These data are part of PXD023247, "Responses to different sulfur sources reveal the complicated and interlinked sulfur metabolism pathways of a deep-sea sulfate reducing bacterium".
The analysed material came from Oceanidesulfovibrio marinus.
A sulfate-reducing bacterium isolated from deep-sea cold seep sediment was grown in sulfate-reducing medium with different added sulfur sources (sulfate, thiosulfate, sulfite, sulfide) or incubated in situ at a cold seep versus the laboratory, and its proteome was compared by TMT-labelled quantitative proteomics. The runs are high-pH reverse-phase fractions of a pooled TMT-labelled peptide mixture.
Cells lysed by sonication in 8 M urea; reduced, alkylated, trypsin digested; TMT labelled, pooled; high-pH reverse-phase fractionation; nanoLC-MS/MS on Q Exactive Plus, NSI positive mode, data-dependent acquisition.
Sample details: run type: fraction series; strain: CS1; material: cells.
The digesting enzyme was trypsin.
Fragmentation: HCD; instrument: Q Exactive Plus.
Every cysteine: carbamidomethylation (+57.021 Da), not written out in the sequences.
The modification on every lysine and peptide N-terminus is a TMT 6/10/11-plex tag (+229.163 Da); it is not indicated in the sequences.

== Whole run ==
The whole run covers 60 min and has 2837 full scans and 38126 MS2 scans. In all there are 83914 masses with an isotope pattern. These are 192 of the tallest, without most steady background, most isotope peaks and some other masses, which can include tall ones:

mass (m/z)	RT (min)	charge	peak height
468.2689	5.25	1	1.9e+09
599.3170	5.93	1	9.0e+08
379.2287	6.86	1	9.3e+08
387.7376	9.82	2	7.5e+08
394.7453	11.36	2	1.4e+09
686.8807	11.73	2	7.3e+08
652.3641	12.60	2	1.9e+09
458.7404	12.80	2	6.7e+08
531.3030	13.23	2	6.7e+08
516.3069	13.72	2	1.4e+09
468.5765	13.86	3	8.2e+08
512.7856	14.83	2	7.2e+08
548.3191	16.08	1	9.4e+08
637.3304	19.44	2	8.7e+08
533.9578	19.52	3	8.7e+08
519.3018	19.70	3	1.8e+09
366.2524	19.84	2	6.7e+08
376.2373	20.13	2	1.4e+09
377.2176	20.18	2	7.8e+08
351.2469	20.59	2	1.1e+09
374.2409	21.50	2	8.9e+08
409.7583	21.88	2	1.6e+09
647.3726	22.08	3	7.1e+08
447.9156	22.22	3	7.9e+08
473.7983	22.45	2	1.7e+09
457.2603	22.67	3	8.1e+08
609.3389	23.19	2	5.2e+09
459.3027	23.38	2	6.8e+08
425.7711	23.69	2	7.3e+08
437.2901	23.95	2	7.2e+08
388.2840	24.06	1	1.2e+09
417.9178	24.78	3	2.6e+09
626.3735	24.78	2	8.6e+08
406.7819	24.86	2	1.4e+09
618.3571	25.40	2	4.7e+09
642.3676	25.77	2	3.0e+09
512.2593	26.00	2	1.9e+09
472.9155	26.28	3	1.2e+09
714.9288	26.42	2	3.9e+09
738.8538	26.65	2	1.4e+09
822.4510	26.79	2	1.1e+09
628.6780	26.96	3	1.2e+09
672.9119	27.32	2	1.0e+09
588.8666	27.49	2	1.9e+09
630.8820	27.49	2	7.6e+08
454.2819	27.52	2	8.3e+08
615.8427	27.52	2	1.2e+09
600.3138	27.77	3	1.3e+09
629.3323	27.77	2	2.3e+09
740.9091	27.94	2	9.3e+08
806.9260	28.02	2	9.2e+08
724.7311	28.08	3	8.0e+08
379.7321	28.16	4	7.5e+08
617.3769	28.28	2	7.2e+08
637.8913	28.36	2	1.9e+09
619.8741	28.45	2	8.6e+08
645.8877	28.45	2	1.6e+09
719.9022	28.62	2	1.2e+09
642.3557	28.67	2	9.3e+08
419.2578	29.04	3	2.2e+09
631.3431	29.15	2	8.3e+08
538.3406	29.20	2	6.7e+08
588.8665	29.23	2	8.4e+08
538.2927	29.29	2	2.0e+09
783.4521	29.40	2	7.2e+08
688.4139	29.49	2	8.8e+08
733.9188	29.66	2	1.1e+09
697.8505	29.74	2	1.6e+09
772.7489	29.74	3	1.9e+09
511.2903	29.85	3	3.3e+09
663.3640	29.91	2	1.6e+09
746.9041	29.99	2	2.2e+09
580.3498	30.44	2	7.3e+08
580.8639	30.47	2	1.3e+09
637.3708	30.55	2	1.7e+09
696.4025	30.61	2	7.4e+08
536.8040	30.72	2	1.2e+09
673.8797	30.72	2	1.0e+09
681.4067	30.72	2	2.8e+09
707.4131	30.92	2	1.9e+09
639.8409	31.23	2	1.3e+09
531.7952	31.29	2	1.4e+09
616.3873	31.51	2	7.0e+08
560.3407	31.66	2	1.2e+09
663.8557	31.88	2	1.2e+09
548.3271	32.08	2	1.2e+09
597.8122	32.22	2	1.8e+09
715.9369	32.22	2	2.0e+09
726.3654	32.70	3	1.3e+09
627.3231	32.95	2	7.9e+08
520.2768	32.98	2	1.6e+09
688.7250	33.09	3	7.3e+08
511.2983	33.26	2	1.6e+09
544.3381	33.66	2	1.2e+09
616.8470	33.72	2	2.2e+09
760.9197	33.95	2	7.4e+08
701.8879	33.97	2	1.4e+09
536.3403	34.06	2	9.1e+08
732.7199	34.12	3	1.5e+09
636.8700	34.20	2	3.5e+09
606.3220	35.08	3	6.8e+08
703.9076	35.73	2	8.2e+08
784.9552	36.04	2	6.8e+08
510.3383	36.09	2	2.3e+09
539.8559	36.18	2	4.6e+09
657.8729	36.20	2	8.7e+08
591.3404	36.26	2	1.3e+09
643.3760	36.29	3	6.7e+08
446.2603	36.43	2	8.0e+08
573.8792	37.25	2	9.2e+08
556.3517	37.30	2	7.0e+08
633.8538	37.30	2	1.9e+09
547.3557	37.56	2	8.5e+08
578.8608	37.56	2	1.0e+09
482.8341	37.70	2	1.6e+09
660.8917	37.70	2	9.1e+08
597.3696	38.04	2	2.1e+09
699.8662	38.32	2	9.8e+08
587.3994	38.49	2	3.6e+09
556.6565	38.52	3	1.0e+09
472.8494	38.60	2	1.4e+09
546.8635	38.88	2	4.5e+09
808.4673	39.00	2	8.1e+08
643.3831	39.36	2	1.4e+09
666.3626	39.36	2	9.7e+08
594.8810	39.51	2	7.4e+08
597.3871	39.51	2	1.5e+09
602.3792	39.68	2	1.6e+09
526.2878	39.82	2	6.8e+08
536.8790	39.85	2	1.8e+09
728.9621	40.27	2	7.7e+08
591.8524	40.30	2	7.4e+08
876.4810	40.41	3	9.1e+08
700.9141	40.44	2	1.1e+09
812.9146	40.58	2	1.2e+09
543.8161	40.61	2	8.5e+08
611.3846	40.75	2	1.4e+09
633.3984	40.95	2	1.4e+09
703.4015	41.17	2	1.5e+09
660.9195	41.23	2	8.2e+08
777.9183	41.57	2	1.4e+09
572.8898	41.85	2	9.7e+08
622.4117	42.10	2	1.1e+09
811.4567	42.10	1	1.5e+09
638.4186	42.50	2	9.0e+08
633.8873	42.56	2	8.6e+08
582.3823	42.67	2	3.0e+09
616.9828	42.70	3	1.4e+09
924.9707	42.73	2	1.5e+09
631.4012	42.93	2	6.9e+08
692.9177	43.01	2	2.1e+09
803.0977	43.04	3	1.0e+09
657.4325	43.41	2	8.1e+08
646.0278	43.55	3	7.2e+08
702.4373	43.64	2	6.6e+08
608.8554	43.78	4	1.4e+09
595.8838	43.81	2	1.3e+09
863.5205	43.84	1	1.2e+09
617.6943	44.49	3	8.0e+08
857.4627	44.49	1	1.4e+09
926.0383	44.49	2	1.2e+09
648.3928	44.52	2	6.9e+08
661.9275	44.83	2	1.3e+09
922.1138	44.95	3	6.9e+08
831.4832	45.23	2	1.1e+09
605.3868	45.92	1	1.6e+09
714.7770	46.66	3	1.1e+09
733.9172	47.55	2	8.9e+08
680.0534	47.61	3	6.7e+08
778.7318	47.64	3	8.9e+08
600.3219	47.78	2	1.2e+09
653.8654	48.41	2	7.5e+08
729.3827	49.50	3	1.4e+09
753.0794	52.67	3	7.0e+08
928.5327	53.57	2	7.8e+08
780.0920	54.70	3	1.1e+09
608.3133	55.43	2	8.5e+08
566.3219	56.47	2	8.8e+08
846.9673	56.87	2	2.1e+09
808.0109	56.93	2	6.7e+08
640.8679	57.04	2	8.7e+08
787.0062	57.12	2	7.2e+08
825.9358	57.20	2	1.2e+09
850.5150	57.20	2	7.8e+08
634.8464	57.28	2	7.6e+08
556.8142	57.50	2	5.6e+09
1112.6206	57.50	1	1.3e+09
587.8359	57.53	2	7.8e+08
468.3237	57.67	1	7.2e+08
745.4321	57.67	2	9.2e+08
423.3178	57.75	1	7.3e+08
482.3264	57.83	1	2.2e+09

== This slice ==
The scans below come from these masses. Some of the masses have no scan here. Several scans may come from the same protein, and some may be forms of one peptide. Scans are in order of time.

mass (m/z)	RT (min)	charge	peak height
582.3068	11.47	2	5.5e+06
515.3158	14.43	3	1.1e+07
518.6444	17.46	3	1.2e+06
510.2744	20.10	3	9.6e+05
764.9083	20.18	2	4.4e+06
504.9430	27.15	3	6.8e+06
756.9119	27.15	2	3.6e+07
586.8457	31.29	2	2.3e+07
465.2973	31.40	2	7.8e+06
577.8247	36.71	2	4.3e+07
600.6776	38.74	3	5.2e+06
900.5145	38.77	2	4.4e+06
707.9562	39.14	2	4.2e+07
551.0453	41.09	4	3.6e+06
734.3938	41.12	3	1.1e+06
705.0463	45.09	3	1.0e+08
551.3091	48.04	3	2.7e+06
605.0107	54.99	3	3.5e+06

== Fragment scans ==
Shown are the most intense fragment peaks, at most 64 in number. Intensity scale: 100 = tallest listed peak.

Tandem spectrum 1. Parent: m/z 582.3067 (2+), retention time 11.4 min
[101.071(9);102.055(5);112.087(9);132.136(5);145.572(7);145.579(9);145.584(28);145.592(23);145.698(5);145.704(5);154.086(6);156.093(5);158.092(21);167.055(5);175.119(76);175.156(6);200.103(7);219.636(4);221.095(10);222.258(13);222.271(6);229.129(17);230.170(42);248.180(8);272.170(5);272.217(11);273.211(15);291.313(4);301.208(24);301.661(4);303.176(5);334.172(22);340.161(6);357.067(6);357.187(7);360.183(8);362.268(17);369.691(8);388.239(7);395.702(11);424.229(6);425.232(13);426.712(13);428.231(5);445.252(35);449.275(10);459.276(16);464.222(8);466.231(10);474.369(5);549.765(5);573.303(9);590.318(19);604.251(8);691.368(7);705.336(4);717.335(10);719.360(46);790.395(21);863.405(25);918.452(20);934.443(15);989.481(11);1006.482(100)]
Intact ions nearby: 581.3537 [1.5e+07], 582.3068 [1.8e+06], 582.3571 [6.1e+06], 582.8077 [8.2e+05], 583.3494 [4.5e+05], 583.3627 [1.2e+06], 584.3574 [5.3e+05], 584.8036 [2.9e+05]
Best hit: ASAMEAQAR
Assignment confidence: firm, 99%
Also possible: none
Identified fragments: y1 (175.119) | y4 (445.252) | y6 (705.336) | y8 (863.405) | b1 (301.208) | b2 (388.239) | b3 (459.276) | b4 (590.318) | b5 (719.360) | b6 (790.395) | b7 (918.452) | y1-NH3 (158.092) | y2-NH3 (229.129) | y3-NH3 (357.187) | y4-NH3 (428.231) | a1 (273.211) | a5 (691.368) | precursor-H2O^2 (573.303) | int(AQ) (200.103) | Q immonium (101.071) | E immonium (102.055) | R-NH3 immonium (112.087) | whole tag (230.170)

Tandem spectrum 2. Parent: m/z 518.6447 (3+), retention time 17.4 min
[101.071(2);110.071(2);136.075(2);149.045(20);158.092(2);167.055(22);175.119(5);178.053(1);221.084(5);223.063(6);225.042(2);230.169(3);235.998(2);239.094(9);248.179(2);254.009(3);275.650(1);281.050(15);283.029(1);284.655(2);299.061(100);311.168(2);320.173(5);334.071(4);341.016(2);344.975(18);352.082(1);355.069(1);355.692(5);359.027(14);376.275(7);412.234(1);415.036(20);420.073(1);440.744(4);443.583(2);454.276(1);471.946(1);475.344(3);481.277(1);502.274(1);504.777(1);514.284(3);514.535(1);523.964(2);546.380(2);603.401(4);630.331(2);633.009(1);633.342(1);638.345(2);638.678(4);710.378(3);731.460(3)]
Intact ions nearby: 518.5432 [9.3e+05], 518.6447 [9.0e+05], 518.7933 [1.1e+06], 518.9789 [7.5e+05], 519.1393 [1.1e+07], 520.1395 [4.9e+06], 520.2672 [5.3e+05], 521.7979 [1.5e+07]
Best hit: HNSAALGAGAVK
Assignment confidence: good, 90%
Also possible: none
Identified fragments: y1 (376.275) | y2 (475.344) | y3 (546.380) | y4 (603.401) | y6 (731.460) | b3^2 (284.655) | b4^2 (320.173) | b5 (710.378) | b5^2 (355.692) | b6^2 (412.234) | b7^2 (440.744) | b9^2 (504.777) | b3-H2O^2 (275.650) | b4-H2O^2 (311.168) | H immonium (110.071) | whole tag (230.169)

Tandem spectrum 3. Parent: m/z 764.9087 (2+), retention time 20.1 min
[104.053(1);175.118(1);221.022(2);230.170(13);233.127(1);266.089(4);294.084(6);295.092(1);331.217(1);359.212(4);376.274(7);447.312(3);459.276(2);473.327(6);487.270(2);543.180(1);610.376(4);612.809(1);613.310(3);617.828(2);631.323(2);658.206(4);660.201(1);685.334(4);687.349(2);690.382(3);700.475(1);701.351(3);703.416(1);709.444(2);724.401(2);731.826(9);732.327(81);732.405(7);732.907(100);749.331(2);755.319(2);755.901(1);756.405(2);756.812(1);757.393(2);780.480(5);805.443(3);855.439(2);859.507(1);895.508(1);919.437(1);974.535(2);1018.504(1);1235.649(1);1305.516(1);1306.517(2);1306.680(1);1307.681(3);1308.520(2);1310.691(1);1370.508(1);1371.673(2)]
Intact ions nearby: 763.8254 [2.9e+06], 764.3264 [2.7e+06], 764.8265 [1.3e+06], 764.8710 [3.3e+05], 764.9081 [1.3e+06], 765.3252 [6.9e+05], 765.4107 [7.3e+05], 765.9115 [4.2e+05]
Best hit: EQM(ox)DAVYAK
Assignment confidence: good, 90%
Also possible: none
Identified fragments: y1 (376.274) | y2 (447.312) | y3 (610.376) | y4 (709.444) | y5 (780.480) | y6 (895.508) | b1 (359.212) | b2 (487.270) | b4 (749.331) | b6 (919.437) | b4-CH4SO (685.334) | b6-CH4SO (855.439) | b7-CH4SO (1018.504) | a1 (331.217) | a2 (459.276) | precursor-CH4SO^2 (732.907) | precursor-H2O^2 (755.901) | M immonium (104.053) | whole tag (230.170) | precursor-H2O^2 M+1 (756.405)

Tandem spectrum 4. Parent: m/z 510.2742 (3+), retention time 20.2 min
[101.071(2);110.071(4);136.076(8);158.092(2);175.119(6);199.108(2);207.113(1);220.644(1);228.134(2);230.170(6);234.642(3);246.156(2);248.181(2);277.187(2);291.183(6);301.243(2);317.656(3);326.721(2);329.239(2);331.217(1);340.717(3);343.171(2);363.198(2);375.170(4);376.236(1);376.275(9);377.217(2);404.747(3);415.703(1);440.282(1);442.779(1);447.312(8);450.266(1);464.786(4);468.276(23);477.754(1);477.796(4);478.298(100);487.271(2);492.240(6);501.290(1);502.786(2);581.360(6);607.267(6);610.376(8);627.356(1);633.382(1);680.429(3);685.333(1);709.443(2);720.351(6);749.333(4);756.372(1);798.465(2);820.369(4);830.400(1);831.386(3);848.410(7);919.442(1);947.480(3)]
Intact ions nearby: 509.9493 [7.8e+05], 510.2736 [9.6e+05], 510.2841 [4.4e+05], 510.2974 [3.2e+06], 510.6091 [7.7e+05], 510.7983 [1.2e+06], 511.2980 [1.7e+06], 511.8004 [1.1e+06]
The same neutral mass as scan 3, in a different charge state and at about the same time. Recurring here: that scan's b2, b4, b6, y1, y2, y3 and y4.
Best hit: EQM(ox)DAVYAK
Assignment confidence: firm, 99%
Also possible: none
Identified fragments: y1 (376.275) | y2 (447.312) | y3 (610.376) | y4 (709.443) | b2 (487.271) | b4 (749.333) | b5 (820.369) | b6 (919.442) | b4-CH4SO (685.333) | b5-CH4SO (756.372) | a1 (331.217) | Q immonium (101.071) | Y immonium (136.076) | whole tag (230.170)

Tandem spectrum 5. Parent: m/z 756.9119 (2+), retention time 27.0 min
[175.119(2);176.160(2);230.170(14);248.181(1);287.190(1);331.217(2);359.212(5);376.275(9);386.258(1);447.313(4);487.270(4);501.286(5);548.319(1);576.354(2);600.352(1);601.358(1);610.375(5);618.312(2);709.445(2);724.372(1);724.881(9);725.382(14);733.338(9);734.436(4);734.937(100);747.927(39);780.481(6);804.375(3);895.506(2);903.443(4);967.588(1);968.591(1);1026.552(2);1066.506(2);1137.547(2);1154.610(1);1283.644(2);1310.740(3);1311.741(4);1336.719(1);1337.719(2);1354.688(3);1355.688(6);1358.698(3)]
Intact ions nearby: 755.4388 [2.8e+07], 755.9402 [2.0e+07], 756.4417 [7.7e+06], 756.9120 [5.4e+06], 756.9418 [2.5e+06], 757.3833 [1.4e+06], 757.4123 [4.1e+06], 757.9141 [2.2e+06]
Against scan 4, the neutral mass is about 15.99 Da lighter. Recurring here: that scan's b2, y1, y2, y3 and y4. Shifted by that mass: that scan's b4 to 733.338, b5 to 804.375, b6 to 903.443.
Best hit: EQMDAVYAK
Assignment confidence: firm, 99%
Also possible: none
Identified fragments: y1 (376.275) | y2 (447.313) | y3 (610.375) | y4 (709.445) | y5 (780.481) | y6 (895.506) | y7 (1026.552) | y8 (1154.610) | b1 (359.212) | b2 (487.270) | b3 (618.312) | b4 (733.338) | b5 (804.375) | b6 (903.443) | b7 (1066.506) | b8 (1137.547) | a1 (331.217) | whole tag (230.170)

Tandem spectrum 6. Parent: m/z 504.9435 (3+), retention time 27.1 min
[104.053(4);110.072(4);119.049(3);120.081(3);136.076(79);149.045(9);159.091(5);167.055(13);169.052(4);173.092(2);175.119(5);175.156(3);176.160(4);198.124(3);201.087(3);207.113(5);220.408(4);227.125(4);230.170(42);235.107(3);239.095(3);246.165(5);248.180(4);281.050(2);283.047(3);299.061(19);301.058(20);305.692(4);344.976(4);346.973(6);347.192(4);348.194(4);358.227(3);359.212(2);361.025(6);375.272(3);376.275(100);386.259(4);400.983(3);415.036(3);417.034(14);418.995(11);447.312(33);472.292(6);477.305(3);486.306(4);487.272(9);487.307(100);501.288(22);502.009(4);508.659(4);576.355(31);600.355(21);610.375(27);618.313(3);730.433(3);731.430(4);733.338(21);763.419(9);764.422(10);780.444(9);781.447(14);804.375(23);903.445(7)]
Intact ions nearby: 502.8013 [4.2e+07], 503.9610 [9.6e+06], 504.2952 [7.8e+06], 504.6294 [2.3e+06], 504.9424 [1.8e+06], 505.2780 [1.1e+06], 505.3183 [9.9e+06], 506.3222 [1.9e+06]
Same neutral mass as scan 5, at another charge and at about the same time. The peaks in common include that scan's b2, b3, b4, b5, b6, y1, y2 and y3.
Best hit: EQMDAVYAK
Assignment confidence: firm, 99%
Also possible: none
Identified fragments: y1 (376.275) | y2 (447.312) | y3 (610.375) | y3^2 (305.692) | b1 (359.212) | b2 (487.272) | b3 (618.313) | b4 (733.338) | b5 (804.375) | b6 (903.445) | M immonium (104.053) | Y immonium (136.076) | whole tag (230.170)

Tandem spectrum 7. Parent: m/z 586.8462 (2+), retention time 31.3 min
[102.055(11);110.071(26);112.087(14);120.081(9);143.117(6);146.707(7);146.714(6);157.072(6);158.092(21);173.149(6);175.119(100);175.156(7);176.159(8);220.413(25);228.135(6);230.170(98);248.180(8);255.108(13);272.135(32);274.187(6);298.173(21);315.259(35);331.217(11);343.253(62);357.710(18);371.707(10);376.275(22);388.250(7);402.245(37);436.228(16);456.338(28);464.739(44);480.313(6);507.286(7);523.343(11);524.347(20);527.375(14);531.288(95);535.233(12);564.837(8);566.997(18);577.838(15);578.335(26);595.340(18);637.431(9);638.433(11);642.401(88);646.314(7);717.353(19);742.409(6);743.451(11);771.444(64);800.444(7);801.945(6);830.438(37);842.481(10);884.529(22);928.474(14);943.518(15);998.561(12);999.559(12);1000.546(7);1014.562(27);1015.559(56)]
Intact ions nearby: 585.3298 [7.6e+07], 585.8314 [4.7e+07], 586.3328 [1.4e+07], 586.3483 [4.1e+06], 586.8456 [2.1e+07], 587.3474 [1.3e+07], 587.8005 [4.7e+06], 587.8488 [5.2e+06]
Best hit: LLADEINR
Assignment confidence: firm, 99%
Also possible: none
Identified fragments: y1 (175.119) | y3 (402.245) | y4 (531.288) | y5 (646.314) | y6 (717.353) | y7 (830.438) | b1 (343.253) | b2 (456.338) | b3 (527.375) | b4 (642.401) | b5 (771.444) | b6 (884.529) | y1-NH3 (158.092) | y2-NH3 (272.135) | a1 (315.259) | a5 (743.451) | precursor-H2O^2 (577.838) | precursor-NH3^2 (578.335) | int(IN) (228.135) | E immonium (102.055) | R-NH3 immonium (112.087) | whole tag (230.170)

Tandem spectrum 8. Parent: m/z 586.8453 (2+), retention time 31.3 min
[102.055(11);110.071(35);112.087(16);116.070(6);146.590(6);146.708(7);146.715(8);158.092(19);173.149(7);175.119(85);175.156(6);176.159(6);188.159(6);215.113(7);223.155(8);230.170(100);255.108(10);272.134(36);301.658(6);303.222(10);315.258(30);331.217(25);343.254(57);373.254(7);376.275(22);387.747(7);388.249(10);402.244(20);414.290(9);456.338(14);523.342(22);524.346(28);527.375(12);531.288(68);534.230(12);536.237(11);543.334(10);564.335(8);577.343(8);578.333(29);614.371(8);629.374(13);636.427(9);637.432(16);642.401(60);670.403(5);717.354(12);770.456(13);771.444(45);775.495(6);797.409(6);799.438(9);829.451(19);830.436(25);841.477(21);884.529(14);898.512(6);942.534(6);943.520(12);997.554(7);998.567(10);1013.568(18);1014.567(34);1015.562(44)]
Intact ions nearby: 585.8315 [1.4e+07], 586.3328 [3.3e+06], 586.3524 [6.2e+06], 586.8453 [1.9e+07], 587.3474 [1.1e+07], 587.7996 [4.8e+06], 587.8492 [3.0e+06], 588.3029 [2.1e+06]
The same precursor as scan 7 and at about the same time. Recurring here: scan 7's b4, b5, b6, y1, y3, y4, y6 and y7.
Best hit: LLADEINR
Assignment confidence: firm, 99%
Also possible: none
Identified fragments: y1 (175.119) | y3 (402.244) | y4 (531.288) | y6 (717.354) | y7 (830.436) | b1 (343.254) | b2 (456.338) | b3 (527.375) | b4 (642.401) | b5 (771.444) | b6 (884.529) | b7 (998.567) | y1-NH3 (158.092) | y2-NH3 (272.134) | a1 (315.258) | precursor-NH3^2 (578.333) | E immonium (102.055) | R-NH3 immonium (112.087) | whole tag (230.170)

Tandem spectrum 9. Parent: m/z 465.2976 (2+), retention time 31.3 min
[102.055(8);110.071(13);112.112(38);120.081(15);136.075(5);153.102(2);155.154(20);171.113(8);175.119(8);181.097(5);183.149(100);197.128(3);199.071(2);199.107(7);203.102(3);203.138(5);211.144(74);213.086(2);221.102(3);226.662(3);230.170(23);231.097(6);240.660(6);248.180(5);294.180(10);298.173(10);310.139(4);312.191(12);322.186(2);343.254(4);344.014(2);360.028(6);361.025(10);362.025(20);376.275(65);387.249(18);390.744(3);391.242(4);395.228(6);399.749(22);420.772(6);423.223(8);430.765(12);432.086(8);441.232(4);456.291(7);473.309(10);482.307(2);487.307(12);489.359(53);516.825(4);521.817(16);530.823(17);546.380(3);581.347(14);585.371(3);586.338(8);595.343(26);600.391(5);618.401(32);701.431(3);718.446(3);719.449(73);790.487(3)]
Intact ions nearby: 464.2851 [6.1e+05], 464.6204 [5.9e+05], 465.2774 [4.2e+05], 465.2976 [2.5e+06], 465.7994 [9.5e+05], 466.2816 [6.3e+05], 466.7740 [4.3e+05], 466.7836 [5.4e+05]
Best hit: no peptide assigned

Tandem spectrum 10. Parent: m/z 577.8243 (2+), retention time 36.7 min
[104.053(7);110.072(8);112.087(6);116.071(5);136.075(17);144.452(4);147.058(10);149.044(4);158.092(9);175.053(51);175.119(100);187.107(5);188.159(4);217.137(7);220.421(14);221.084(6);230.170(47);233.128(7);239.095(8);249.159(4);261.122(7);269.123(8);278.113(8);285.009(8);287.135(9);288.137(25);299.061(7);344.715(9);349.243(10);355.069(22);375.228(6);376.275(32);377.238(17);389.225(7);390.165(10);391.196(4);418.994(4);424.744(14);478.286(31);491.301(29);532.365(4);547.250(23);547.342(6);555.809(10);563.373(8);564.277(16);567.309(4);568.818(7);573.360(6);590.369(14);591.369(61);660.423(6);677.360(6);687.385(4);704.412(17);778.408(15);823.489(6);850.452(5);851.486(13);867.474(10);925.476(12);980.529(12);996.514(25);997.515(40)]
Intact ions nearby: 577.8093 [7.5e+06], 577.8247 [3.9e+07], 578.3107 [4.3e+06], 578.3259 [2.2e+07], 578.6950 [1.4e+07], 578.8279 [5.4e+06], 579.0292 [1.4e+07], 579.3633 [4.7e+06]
Best hit: FTIPYER
Assignment confidence: firm, 98%
Also possible: none
Identified fragments: y1 (175.119) | y4 (564.277) | y5 (677.360) | y6 (778.408) | b1 (377.238) | b2 (478.286) | b3 (591.369) | b5 (851.486) | b6 (980.529) | y1-NH3 (158.092) | y2-NH3 (287.135) | y4-NH3 (547.250) | b3-H2O (573.360) | a1 (349.243) | a3 (563.373) | a5 (823.489) | precursor-H2O^2 (568.818) | int(PYE) (390.165) | R-NH3 immonium (112.087) | Y immonium (136.075) | whole tag (230.170)

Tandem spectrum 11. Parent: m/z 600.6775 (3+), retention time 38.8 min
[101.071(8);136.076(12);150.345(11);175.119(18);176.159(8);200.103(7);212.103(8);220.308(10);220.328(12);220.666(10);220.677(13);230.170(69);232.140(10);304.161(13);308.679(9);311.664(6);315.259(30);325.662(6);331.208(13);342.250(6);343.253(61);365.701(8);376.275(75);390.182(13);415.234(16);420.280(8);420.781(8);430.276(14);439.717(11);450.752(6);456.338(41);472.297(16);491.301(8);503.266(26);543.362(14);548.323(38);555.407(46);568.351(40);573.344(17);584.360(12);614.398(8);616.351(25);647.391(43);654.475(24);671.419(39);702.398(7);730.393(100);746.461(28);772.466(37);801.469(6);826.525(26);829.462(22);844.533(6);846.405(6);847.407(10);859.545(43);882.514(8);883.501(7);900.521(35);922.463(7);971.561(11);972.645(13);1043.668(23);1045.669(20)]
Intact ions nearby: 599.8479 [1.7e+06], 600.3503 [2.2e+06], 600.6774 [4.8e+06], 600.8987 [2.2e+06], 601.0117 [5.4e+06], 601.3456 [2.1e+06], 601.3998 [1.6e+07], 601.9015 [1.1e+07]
Best hit: ADSLNVAQTGALVVGR
Assignment confidence: firm, 99%
Also possible: none
Identified fragments: y1 (175.119) | y2 (232.140) | y3 (331.208) | y4 (430.276) | y5 (543.362) | y6 (614.398) | y7 (671.419) | y8 (772.466) | y9 (900.521) | y10 (971.561) | b3 (503.266) | b4 (616.351) | b5 (730.393) | b6 (829.462) | y9-H2O (882.514) | y9-NH3 (883.501) | a5 (702.398) | a6 (801.469) | Q immonium (101.071) | whole tag (230.170)

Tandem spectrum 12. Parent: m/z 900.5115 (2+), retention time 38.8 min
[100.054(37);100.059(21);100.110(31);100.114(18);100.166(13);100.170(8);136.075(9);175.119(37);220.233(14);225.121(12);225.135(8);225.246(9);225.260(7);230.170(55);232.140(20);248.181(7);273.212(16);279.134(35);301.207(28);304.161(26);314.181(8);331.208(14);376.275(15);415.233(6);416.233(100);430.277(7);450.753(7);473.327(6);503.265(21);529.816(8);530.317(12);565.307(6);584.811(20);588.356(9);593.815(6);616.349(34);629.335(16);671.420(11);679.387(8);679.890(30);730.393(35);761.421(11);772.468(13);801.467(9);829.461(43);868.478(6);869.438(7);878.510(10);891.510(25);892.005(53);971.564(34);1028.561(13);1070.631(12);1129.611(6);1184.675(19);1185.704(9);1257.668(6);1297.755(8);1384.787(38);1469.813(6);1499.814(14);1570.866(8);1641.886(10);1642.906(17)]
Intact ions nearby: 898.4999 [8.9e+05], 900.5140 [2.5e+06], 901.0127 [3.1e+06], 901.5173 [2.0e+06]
The same neutral mass as scan 11, in a different charge state and at about the same time. The peaks in common include scan 11's b6, y1, y2, y3, y4, y7, y8 and y10.
Best hit: ADSLNVAQTGALVVGR
Assignment confidence: firm, 99%
Also possible: none
Identified fragments: y1 (175.119) | y2 (232.140) | y3 (331.208) | y4 (430.277) | y7 (671.420) | y8 (772.468) | y10 (971.564) | y11 (1070.631) | y12 (1184.675) | y13 (1297.755) | y14 (1384.787) | y15 (1499.814) | b1 (301.207) | b2 (416.233) | b3 (503.265) | b4 (616.349) | b5 (730.393) | b6 (829.461) | b8 (1028.561) | b9 (1129.611) | b11 (1257.668) | b13 (1469.813) | y3-NH3 (314.181) | a1 (273.212) | a4 (588.356) | a6 (801.467) | precursor-H2O^2 (891.510) | precursor-NH3^2 (892.005) | whole tag (230.170)

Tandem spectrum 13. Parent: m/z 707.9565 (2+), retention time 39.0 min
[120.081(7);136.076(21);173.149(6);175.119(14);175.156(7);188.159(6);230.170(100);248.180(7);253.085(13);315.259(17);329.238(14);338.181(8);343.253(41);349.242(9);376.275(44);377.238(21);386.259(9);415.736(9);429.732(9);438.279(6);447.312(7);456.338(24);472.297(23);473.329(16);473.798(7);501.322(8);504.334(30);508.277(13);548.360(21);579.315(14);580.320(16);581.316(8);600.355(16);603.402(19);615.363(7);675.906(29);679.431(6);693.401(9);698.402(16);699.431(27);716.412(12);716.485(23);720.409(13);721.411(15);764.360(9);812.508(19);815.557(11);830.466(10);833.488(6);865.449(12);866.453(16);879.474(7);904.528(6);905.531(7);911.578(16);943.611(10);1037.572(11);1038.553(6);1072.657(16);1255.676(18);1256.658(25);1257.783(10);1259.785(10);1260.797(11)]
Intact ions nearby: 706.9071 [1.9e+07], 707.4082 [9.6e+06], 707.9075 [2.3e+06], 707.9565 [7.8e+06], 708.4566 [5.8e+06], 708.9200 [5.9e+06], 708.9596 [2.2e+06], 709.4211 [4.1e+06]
Best hit: IEQVLVQK
Assignment confidence: firm, 99%
Also possible: none
Identified fragments: y1 (376.275) | y2 (504.334) | y3 (603.402) | y4 (716.485) | y5 (815.557) | y6 (943.611) | y7 (1072.657) | b1 (343.253) | b2 (472.297) | b3 (600.355) | b5 (812.508) | b6 (911.578) | a1 (315.259) | whole tag (230.170)
Apparently also in the isolation window: FMAIGDTAK, charge 2, m/z 706.41; its peaks: y2 (447.312) | b2 (508.277) | y3 (548.360) | b3 (579.315) | y5 (720.409) | y6 (833.488) | y7 (904.528)

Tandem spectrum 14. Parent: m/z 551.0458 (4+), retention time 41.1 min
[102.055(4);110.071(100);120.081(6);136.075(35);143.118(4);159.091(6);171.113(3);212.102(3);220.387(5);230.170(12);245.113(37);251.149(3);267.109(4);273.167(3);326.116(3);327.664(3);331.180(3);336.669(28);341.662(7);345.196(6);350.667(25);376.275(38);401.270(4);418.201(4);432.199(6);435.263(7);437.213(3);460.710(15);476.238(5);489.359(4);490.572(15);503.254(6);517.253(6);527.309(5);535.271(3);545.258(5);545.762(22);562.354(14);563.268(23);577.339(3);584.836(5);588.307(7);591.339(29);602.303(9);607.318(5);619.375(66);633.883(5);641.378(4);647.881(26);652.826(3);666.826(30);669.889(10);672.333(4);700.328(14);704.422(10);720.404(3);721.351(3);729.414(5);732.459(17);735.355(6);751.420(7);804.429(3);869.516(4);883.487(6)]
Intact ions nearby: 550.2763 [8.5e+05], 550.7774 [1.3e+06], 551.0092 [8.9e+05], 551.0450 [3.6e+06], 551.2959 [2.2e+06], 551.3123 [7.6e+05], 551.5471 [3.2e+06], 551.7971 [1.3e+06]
Best hit: DMSHYGLGIEHLGWK
Assignment confidence: firm, 99%
Also possible: none
Identified fragments: y1 (376.275) | y2 (562.354) | y3 (619.375) | y4 (732.459) | y5 (869.516) | y5^2 (435.263) | y8^2 (584.836) | y9^2 (641.378) | y10^2 (669.889) | y11^2 (751.420) | b1 (345.196) | b2 (476.238) | b3 (563.268) | b4 (700.328) | b4^2 (350.667) | b5^2 (432.199) | b6^2 (460.710) | b7^2 (517.253) | b8^2 (545.762) | b9^2 (602.303) | b10^2 (666.826) | b11^2 (735.355) | b11^3 (490.572) | y2-NH3^2 (273.167) | b3-H2O (545.258) | b4-H2O^2 (341.662) | a3 (535.271) | a4 (672.333) | int(GL-CO) (143.118) | int(GL) (171.113) | int(HL) (251.149) | int(EH) (267.109) | int(GIEH) (437.213) | E immonium (102.055) | H immonium (110.071) | Y immonium (136.075) | W immonium (159.091) | whole tag (230.170)

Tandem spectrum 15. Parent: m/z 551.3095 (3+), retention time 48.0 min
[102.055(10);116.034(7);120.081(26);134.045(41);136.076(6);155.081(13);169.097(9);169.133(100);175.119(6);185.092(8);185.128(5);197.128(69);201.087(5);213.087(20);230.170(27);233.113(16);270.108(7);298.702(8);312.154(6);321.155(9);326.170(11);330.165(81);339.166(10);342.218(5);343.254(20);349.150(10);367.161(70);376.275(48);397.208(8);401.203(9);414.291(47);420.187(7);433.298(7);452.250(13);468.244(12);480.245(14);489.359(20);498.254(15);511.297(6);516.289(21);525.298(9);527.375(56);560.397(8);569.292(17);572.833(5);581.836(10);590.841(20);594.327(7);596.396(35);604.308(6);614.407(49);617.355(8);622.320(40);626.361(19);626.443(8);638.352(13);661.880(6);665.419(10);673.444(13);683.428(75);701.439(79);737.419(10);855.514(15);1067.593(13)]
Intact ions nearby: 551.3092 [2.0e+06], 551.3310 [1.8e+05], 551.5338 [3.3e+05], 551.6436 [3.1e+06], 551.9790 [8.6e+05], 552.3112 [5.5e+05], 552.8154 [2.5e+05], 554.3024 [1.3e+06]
Best hit: no confident match

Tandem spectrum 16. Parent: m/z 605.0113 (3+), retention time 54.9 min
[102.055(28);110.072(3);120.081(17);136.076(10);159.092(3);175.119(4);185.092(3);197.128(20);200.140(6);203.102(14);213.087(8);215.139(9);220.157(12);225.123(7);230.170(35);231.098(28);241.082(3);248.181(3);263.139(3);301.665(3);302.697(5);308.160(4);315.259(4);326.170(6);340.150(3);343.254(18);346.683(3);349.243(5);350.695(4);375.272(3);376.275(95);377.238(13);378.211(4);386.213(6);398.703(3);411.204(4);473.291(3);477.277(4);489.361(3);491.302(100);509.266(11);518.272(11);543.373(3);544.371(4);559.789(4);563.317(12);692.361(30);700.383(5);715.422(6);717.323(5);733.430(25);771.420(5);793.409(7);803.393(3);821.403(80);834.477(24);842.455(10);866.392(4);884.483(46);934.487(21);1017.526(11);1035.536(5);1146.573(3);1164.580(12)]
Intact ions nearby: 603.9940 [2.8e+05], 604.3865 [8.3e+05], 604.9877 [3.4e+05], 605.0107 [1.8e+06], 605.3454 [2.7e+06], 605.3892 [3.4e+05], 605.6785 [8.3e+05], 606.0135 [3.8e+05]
Best hit: none found

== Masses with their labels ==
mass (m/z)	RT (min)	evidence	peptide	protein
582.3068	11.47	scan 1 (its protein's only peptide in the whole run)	ASAMEAQAR	SprA-related family protein (A0ABX6NNK6) (rests on one peptide)
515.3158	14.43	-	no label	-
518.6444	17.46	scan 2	HNSAALGAGAVK	RNA methyltransferase (A0ABX6NIY7)
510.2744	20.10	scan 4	EQM(ox)DAVYAK	PilZ domain-containing protein (A0A6P1ZFC4)
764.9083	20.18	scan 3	EQM(ox)DAVYAK	PilZ domain-containing protein (A0A6P1ZFC4)
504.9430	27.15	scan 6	EQMDAVYAK	PilZ domain-containing protein (A0A6P1ZFC4)
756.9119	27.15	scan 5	EQMDAVYAK	PilZ domain-containing protein (A0A6P1ZFC4)
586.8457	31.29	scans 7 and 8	LLADEINR	MoxR family ATPase (A0ABX6NA22)
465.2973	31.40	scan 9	no label	-
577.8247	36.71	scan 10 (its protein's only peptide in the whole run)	FTIPYER	Trk system potassium uptake protein TrkA (A0ABX6NCG1) (rests on one peptide)
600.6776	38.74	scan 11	ADSLNVAQTGALVVGR	RNA methyltransferase (A0ABX6NIY7)
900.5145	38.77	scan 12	ADSLNVAQTGALVVGR	RNA methyltransferase (A0ABX6NIY7)
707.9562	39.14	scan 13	IEQVLVQK	RNA methyltransferase (A0ABX6NIY7)
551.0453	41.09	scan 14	DMSHYGLGIEHLGWK	PilZ domain-containing protein (A0A6P1ZFC4)
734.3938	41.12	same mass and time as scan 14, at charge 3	DMSHYGLGIEHLGWK	PilZ domain-containing protein (A0A6P1ZFC4)
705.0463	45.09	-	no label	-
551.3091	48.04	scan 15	no label	-
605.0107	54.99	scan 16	no label	-

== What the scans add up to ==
- Scans 2, 11, 12 and 13: 3 peptides of RNA methyltransferase (E8L03_14230, A0ABX6NIY7). These scans cover residues 33-40, 139-150 and 233-248 of its 258 residues.
- Scans 3, 4, 5, 6 and 14: 2 peptides of PilZ domain-containing protein (DQK91_12065, A0A6P1ZFC4). These scans cover residues 70-84 and 128-136 of its 144 residues.